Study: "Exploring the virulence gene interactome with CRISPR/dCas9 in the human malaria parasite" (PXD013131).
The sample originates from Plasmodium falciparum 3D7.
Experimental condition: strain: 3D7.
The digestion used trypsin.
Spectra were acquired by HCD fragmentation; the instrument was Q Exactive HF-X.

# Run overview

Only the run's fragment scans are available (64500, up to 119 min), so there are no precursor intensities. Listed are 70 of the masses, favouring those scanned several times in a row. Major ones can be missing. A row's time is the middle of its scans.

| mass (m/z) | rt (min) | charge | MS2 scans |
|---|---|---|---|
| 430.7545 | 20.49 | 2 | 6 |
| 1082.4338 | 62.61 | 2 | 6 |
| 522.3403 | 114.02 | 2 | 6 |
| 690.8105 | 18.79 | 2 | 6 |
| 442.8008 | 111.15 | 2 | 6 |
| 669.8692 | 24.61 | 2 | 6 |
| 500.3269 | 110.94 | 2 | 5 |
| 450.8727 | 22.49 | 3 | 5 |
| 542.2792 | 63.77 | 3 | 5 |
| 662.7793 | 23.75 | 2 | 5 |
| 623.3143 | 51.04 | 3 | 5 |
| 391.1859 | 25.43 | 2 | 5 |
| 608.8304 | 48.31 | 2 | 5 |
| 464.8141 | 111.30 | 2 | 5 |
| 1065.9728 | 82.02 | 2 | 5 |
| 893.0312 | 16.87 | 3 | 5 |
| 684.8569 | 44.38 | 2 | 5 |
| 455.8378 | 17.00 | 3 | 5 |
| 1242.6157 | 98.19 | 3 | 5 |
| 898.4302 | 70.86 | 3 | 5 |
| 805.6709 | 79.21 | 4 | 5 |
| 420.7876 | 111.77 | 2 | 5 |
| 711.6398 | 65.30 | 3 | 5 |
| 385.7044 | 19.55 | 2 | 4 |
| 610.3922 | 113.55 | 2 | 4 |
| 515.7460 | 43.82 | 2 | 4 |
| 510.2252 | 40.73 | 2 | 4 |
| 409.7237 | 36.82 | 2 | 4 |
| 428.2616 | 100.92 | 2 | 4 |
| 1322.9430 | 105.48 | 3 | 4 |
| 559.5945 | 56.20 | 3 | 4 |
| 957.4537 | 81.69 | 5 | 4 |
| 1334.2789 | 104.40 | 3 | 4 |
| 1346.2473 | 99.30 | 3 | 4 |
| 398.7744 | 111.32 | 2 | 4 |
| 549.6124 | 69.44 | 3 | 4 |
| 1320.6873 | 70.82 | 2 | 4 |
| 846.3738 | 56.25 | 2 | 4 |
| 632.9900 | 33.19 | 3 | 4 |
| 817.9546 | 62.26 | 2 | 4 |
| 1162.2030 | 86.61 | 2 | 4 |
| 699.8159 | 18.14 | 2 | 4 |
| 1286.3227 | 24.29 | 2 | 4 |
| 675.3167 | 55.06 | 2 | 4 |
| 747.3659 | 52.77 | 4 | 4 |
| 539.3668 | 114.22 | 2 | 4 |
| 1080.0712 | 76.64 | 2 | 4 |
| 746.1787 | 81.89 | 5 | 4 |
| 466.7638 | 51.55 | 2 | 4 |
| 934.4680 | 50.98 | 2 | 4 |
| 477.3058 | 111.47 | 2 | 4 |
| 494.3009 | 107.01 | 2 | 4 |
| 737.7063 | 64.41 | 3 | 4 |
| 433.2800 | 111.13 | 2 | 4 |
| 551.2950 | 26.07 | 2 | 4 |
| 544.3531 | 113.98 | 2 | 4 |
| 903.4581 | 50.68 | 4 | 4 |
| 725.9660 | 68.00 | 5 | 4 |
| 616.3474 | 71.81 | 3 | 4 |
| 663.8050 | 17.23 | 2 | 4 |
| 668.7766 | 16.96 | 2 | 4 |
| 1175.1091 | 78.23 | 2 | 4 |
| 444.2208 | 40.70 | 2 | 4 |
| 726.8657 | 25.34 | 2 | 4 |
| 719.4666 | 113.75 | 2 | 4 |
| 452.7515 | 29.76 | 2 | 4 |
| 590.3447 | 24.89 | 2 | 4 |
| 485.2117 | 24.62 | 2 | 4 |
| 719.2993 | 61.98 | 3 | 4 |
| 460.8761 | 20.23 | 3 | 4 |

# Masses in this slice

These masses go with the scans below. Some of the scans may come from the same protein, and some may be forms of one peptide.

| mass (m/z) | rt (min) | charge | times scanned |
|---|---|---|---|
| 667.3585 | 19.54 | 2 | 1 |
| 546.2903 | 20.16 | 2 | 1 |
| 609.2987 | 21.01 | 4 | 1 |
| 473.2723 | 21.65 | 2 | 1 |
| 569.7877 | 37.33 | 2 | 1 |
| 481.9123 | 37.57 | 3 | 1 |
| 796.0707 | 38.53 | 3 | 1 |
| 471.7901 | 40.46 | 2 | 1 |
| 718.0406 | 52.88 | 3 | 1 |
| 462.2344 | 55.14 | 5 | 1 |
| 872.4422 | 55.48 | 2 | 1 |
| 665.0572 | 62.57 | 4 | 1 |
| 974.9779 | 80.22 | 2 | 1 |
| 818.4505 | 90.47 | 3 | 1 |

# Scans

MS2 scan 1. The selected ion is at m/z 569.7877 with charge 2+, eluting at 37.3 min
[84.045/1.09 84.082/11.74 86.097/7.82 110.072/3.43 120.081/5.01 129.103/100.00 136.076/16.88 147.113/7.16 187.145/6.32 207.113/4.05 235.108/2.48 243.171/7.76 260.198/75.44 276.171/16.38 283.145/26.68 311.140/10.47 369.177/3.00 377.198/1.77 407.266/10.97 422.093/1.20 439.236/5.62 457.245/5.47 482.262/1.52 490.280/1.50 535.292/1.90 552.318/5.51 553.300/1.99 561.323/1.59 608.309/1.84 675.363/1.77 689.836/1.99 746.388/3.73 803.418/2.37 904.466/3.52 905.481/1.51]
Peptide call: YATGANAIMAR
Probability correct: 90%
Assignments: 86.097 = immonium L/I | 136.076 = immonium Y | 207.113 = a2 | 235.108 = b2 | 377.198 = y3 | 490.280 = y4 | 561.323 = y5 | 675.363 = y6 | 746.388 = y7 | 803.418 = y8 | 904.466 = y9

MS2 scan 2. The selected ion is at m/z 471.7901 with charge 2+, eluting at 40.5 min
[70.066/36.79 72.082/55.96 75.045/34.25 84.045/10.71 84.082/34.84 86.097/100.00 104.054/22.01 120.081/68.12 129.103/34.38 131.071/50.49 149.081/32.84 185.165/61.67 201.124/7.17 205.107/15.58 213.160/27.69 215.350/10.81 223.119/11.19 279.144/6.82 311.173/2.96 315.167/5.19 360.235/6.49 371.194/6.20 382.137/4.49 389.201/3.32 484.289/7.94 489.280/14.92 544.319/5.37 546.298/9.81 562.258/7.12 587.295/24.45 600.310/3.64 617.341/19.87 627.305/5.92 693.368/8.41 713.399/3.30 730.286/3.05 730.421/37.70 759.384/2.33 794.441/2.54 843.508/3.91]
Peptide call: VILQNLSR
Probability correct: 99%
Assignments: 72.082 = immonium V | 84.045 = immonium Q-NH3 | 86.097 = immonium L/I | 185.165 = a2 | 201.124 = int LS | 213.160 = b2 | 315.167 = int NLS | 489.280 = y4 | 600.310 = y5-NH3 | 617.341 = y5 | 713.399 = y6-NH3 | 730.421 = y6 | 843.508 = y7

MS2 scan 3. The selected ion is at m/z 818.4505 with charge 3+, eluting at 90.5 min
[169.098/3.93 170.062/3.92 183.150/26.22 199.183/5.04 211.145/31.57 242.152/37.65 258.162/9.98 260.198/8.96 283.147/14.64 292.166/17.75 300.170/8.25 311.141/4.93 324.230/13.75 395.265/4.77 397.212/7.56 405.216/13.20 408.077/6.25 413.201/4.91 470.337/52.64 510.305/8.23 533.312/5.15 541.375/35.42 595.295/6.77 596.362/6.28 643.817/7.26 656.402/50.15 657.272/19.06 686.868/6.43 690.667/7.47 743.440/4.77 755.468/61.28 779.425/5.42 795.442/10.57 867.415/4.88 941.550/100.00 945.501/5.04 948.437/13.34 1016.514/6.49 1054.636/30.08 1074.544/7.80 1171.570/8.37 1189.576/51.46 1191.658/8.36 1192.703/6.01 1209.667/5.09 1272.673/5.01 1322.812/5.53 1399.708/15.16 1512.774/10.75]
Peptide call: LQYKPLSDEDPLLWVDAPLIK
Probability correct: 99%
Assignments: 169.098 = int AP | 183.150 = int PL-CO | 211.145 = int PL | 242.152 = b2 | 260.198 = y2 | 292.166 = int YK | 300.170 = int LW | 324.230 = int PLL | 395.265 = int APLI | 397.212 = int DAPL | 405.216 = b3 | 470.337 = y4 | 533.312 = b4 | 541.375 = y5 | 595.295 = b10²⁺ | 643.817 = b11²⁺ | 656.402 = y6 | 657.272 = int PLSDED | 743.440 = b6 | 755.468 = y7 | 941.550 = y8 | 945.501 = b8 | 1054.636 = y9 | 1074.544 = b9 | 1171.570 = b10-H2O | 1189.576 = b10 | 1399.708 = b12

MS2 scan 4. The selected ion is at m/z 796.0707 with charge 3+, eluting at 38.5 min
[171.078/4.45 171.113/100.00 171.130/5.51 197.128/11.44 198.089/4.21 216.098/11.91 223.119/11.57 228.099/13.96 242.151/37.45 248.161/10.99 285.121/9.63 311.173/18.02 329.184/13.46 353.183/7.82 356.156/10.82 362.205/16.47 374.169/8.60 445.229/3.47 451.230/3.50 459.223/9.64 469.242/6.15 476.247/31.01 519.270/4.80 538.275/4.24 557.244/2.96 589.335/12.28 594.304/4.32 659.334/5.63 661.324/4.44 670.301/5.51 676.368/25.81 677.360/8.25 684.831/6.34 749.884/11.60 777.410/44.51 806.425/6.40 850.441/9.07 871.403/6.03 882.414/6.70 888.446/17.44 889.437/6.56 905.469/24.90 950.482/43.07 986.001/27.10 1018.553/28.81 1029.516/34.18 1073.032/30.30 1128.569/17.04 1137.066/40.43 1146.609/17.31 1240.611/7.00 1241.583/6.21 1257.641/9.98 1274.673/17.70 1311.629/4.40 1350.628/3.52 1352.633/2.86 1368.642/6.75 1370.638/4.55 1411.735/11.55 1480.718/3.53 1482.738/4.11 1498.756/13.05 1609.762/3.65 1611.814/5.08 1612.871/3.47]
Peptide call: IGASSASNSLSHQQLQTSINNTK
Probability correct: 99%
Assignments: 171.113 = b2 | 198.089 = int NT-H2O | 216.098 = int NT | 242.151 = b3 | 248.161 = y2 | 311.173 = b4-H2O | 329.184 = b4 | 362.205 = y3 | 459.223 = y4-NH3 | 469.242 = b6-H2O | 476.247 = y4 | 589.335 = y5 | 659.334 = y6-NH3 | 676.368 = y6 | 684.831 = b14²⁺ | 749.884 = y13²⁺ | 777.410 = y7 | 806.425 = y14²⁺ | 888.446 = b10 | 905.469 = y8 | 950.482 = y17²⁺ | 986.001 = y18²⁺ | 1018.553 = y9 | 1029.516 = y19²⁺ | 1073.032 = y20²⁺ | 1137.066 = y22²⁺ | 1146.609 = y10 | 1240.611 = b13 | 1257.641 = y11-NH3 | 1274.673 = y11 | 1350.628 = b14-H2O | 1368.642 = b14 | 1411.735 = y12 | 1498.756 = y13

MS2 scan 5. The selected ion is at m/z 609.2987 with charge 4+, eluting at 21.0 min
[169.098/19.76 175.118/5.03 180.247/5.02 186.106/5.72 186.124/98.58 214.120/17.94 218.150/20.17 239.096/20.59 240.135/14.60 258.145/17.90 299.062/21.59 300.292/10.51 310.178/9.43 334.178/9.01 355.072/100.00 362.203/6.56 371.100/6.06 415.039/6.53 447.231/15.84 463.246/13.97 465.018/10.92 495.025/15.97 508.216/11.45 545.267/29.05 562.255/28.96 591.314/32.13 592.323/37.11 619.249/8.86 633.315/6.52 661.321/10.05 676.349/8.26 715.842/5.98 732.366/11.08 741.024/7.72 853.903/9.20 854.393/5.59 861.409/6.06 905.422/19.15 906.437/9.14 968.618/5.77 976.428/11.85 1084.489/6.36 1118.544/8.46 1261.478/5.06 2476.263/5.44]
Peptide call: NVSAVEKHQGEHNVNDNVTSQK
Probability correct: 90%
Assignments: 186.124 = a2 | 214.120 = b2 | 258.145 = y2-NH3 | 362.203 = y3 | 463.246 = y4 | 676.349 = y6 | 715.842 = b13²⁺ | 741.024 = y20³⁺ | 853.903 = y15²⁺ | 905.422 = y8 | 1118.544 = y10

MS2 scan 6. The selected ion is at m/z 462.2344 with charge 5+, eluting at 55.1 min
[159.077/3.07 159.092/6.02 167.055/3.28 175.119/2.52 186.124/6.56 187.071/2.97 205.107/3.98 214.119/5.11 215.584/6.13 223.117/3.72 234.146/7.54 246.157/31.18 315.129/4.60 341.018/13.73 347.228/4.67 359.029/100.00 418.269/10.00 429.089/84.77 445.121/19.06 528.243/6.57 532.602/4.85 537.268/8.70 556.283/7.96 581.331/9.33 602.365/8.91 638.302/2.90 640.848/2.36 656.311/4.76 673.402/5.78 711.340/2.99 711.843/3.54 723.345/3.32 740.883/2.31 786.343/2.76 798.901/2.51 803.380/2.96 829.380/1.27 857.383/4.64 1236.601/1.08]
Peptide call: NVQDAIADAEQRGEHALKDAR
Probability correct: 99%
Assignments: 175.119 = y1 | 186.124 = a2 | 214.119 = b2 | 246.157 = y2 | 315.129 = int QDA | 528.243 = b5 | 532.602 = y14³⁺ | 556.283 = y15³⁺ | 602.365 = y5 | 640.848 = y11²⁺ | 656.311 = b12²⁺ | 673.402 = y6 | 740.883 = y13²⁺

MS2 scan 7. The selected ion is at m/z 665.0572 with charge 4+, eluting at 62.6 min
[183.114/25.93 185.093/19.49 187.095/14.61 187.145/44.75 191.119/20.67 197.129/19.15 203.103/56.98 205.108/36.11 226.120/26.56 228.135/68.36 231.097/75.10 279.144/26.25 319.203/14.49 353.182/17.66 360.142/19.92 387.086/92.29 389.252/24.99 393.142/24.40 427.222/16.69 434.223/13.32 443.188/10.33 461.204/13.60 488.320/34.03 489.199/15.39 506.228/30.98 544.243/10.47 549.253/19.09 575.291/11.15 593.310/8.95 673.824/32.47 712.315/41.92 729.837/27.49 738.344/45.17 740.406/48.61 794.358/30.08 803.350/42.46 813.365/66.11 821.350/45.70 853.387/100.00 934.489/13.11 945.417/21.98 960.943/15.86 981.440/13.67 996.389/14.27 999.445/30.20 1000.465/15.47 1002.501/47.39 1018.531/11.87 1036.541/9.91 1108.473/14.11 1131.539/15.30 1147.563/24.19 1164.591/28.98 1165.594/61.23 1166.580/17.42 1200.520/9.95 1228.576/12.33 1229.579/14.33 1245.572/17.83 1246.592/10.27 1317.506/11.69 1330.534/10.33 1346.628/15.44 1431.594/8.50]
Peptide call: LNYDMTTITEETNEFDHDVNKK
Probability correct: 99%
Assignments: 228.135 = b2 | 360.142 = int TEE | 389.252 = y3 | 393.142 = int NYD | 488.320 = y4 | 489.199 = b4-NH3 | 506.228 = b4 | 673.824 = y11²⁺ | 729.837 = y12-NH3²⁺ | 738.344 = y12²⁺ | 740.406 = y6 | 794.358 = y13-NH3²⁺ | 821.350 = b7-H2O | 853.387 = y14²⁺ | 1002.501 = y8 | 1131.539 = y9 | 1228.576 = y10-NH3 | 1229.579 = y10-NH3+i | 1245.572 = y10 | 1346.628 = y11

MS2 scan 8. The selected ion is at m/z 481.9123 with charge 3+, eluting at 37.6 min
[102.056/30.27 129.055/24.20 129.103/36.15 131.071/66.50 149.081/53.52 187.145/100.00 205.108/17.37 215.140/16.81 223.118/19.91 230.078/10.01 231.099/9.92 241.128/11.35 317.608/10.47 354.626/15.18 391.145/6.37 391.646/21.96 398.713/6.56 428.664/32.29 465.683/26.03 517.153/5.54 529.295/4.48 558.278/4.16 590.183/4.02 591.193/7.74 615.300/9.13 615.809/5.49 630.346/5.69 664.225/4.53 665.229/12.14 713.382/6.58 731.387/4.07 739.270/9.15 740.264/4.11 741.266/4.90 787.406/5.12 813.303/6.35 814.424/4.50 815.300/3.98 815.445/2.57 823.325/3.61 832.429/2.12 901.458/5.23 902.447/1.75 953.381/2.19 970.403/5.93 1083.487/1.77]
Peptide call: TLNDVNHENFIK
Probability correct: 90%
Assignments: 102.056 = immonium E | 129.103 = y1-H2O | 187.145 = a2 | 215.140 = b2 | 558.278 = y9²⁺ | 615.300 = y10²⁺ | 787.406 = y6 | 901.458 = y7

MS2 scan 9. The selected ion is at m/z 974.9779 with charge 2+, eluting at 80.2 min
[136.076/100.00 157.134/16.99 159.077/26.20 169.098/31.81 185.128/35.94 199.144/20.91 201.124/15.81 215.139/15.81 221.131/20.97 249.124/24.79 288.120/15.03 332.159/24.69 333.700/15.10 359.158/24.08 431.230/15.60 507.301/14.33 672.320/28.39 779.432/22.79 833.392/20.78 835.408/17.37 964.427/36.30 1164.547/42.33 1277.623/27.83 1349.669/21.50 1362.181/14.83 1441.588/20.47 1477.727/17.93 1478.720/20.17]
Peptide call: ASEAIEALTVMNGMEVAGR
Probability correct: 90%
Assignments: 159.077 = b2 | 288.120 = b3 | 359.158 = b4 | 672.320 = b7 | 833.392 = y8 | 964.427 = y9 | 1164.547 = y11 | 1277.623 = y12 | 1477.727 = y14 | 1478.720 = y14+i

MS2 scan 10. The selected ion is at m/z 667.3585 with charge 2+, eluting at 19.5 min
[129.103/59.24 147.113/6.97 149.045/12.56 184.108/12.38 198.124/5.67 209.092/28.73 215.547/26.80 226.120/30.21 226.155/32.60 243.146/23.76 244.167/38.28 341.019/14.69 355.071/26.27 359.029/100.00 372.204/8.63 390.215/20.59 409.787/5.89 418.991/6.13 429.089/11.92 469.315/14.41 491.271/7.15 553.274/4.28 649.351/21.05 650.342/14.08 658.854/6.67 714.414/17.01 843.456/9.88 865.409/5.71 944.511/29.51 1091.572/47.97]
Peptide call: NKFTEGSTPKPK
Probability correct: 99%
Assignments: 129.103 = y1-H2O | 147.113 = y1 | 226.120 = b2-NH3 | 226.155 = y2-H2O | 243.146 = b2 | 244.167 = y2 | 372.204 = b3-H2O | 390.215 = b3 | 469.315 = y4 | 491.271 = b4 | 658.854 = parent-NH3²⁺ | 714.414 = y7 | 843.456 = y8 | 865.409 = b8 | 944.511 = y9 | 1091.572 = y10

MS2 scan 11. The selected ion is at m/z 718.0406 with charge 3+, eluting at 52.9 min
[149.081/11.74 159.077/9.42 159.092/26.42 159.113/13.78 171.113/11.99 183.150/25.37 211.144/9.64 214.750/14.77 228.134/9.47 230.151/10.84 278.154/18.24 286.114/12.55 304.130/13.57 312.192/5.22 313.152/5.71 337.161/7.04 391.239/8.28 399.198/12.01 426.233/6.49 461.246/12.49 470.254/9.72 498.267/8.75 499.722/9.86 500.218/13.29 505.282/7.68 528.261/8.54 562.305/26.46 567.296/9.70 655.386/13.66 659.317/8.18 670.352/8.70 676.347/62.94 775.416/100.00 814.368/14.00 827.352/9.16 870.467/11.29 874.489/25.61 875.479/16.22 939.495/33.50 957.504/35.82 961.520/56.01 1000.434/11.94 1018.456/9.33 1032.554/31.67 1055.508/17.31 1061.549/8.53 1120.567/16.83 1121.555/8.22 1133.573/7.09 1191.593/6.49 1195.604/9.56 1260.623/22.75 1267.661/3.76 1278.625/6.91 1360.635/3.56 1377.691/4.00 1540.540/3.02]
Peptide call: KTPTNINTSYASVVNGNIMK
Probability correct: 99%
Assignments: 159.077 = int AS | 228.134 = int NI | 230.151 = b2 | 278.154 = y2 | 286.114 = int NGN | 313.152 = int PTN | 391.239 = y3 | 399.198 = int NGNI | 426.233 = int PTNI | 470.254 = b9-H2O²⁺ | 505.282 = y4 | 562.305 = y5 | 655.386 = b6 | 659.317 = y6-NH3 | 676.347 = y6 | 775.416 = y7 | 870.467 = b8 | 874.489 = y8 | 939.495 = b9-H2O | 957.504 = b9 | 961.520 = y9 | 1032.554 = y10 | 1120.567 = b10 | 1191.593 = b11 | 1195.604 = y11 | 1260.623 = b12-H2O | 1278.625 = b12 | 1377.691 = b13

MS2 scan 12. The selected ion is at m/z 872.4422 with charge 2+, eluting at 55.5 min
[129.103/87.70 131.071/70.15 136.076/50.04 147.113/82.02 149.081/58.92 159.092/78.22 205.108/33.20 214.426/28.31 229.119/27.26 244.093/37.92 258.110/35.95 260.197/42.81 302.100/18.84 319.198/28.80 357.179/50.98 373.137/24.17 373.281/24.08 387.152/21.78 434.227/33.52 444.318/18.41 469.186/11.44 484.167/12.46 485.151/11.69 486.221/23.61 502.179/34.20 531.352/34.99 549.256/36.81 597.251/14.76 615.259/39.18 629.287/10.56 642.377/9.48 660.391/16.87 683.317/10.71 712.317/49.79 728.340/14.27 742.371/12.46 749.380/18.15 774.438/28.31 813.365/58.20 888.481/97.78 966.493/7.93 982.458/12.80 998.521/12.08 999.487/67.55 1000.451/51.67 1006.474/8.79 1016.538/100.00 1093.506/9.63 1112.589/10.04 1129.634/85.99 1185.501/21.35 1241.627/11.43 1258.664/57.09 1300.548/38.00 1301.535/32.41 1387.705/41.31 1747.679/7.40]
Peptide call: IDQEELQNNESALIK
Probability correct: 99%
Assignments: 129.103 = y1-H2O | 147.113 = y1 | 229.119 = b2 | 244.093 = int DQ | 258.110 = int QE | 260.197 = y2 | 357.179 = b3 | 373.137 = int DQE | 373.281 = y3 | 387.152 = int QEE | 444.318 = y4 | 469.186 = b4-NH3 | 486.221 = b4 | 502.179 = int DQEE | 531.352 = y5 | 597.251 = b5-H2O | 615.259 = b5 | 642.377 = y6-H2O | 660.391 = y6 | 728.340 = b6 | 749.380 = y13-H2O²⁺ | 774.438 = y7 | 888.481 = y8 | 998.521 = y9-H2O | 1016.538 = y9 | 1112.589 = y10-NH3 | 1129.634 = y10 | 1241.627 = y11-NH3 | 1258.664 = y11 | 1300.548 = b11 | 1387.705 = y12

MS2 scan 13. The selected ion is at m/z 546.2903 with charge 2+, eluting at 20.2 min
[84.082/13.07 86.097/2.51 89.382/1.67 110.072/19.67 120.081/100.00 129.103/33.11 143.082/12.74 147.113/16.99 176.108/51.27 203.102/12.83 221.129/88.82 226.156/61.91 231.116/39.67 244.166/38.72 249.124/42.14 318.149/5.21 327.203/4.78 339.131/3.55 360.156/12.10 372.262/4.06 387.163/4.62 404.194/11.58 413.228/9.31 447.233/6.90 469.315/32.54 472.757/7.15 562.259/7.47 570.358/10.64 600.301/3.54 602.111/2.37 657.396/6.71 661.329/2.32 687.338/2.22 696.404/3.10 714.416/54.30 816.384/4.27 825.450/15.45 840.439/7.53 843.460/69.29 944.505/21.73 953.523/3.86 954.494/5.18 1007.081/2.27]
Relative to scan 10, this peptide measures about 242.14 Da lighter. The peaks in common include that scan's y1, y2, y4, y7, y8 and y9.
Peptide call: FTEGSTPKPK
Probability correct: 99%
Assignments: 84.082 = immonium K-NH3 | 120.081 = immonium F | 129.103 = y1-H2O | 147.113 = y1 | 221.129 = a2 | 226.156 = y2-H2O | 231.116 = b2-H2O | 244.166 = y2 | 249.124 = b2 | 327.203 = int TPK | 360.156 = b3-H2O | 372.262 = y3 | 413.228 = y8-H2O²⁺ | 469.315 = y4 | 472.757 = y9²⁺ | 570.358 = y5 | 657.396 = y6 | 696.404 = y7-H2O | 714.416 = y7 | 825.450 = y8-H2O | 843.460 = y8 | 944.505 = y9

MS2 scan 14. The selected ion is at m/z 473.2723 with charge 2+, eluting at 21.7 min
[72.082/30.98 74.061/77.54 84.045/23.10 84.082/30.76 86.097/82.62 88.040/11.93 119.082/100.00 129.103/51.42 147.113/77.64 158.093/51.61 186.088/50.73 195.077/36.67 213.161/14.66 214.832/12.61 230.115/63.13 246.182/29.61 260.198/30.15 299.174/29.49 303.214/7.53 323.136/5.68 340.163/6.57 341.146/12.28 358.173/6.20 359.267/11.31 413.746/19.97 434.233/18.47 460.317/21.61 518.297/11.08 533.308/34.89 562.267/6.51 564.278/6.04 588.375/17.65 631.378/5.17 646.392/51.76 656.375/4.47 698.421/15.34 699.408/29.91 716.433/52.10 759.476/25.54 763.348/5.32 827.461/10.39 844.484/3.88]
Peptide call: TQQQTLVK
Probability correct: 99%
Assignments: 72.082 = immonium V | 74.061 = a1 | 84.045 = immonium Q-NH3 | 84.082 = immonium K-NH3 | 86.097 = immonium L/I | 129.103 = y1-H2O | 147.113 = y1 | 213.161 = int LV | 230.115 = b2 | 246.182 = y2 | 340.163 = b3-H2O | 341.146 = b3-NH3 | 358.173 = b3 | 359.267 = y3 | 413.746 = y7-H2O²⁺ | 460.317 = y4 | 588.375 = y5 | 698.421 = y6-H2O | 699.408 = y6-NH3 | 716.433 = y6 | 827.461 = y7-NH3

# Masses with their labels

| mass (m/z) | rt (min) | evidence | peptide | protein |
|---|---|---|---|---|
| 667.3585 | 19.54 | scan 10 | NKFTEGSTPKPK | Ribosomal protein L37 (C0H4L5) |
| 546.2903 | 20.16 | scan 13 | FTEGSTPKPK | Ribosomal protein L37 (C0H4L5) |
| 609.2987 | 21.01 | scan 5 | NVSAVEKHQGEHNVNDNVTSQK | Uncharacterized protein (A0A143ZYL5) |
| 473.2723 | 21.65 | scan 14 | TQQQTLVK | Uncharacterized protein (A0A143ZYL5) |
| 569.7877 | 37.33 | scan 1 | YATGANAIMAR | Splicing factor 1 (Q8IE99) |
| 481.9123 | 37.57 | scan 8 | TLNDVNHENFIK | Uncharacterized protein (A0A143ZYL5) |
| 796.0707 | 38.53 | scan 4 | IGASSASNSLSHQQLQTSINNTK | Uncharacterized protein (A0A143ZYL5) |
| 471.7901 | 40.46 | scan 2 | VILQNLSR | RNA-binding protein, putative (A0A144A153) |
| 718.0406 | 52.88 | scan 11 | KTPTNINTSYASVVNGNIMK | Uncharacterized protein (A0A143ZYL5) |
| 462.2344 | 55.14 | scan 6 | NVQDAIADAEQRGEHALKDAR | KRT2 of Homo sapiens (or a close relative), a contaminant |
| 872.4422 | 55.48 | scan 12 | IDQEELQNNESALIK | Uncharacterized protein (A0A143ZYL5) |
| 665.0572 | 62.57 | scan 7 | LNYDMTTITEETNEFDHDVNKK | Uncharacterized protein (A0A143ZYL5) |
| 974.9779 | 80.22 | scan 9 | ASEAIEALTVMNGMEVAGR | Splicing factor 1 (Q8IE99) |
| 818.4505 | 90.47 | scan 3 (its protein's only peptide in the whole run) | LQYKPLSDEDPLLWVDAPLIK | Bromodomain protein 1 (Q8IJ72) (rests on one peptide) |

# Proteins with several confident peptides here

- Scans 1 and 9: 2 peptides of Splicing factor 1 (PF3D7_1321700, Q8IE99). These scans cover residues 640-658 and 741-751 of its 864 residues.
- Scans 4, 5, 7, 8, 11, 12 and 14: 7 peptides of Uncharacterized protein (PF3D7_1036900, A0A143ZYL5). These scans cover residues 227-248, 294-305, 533-554, 567-586, 603-610, 780-794 and 1041-1063 of its 1681 residues.
- Scans 10 and 13: 2 peptides of Ribosomal protein L37 (PF3D7_0706400, C0H4L5). These scans cover residues 79-90 of its 92 residues.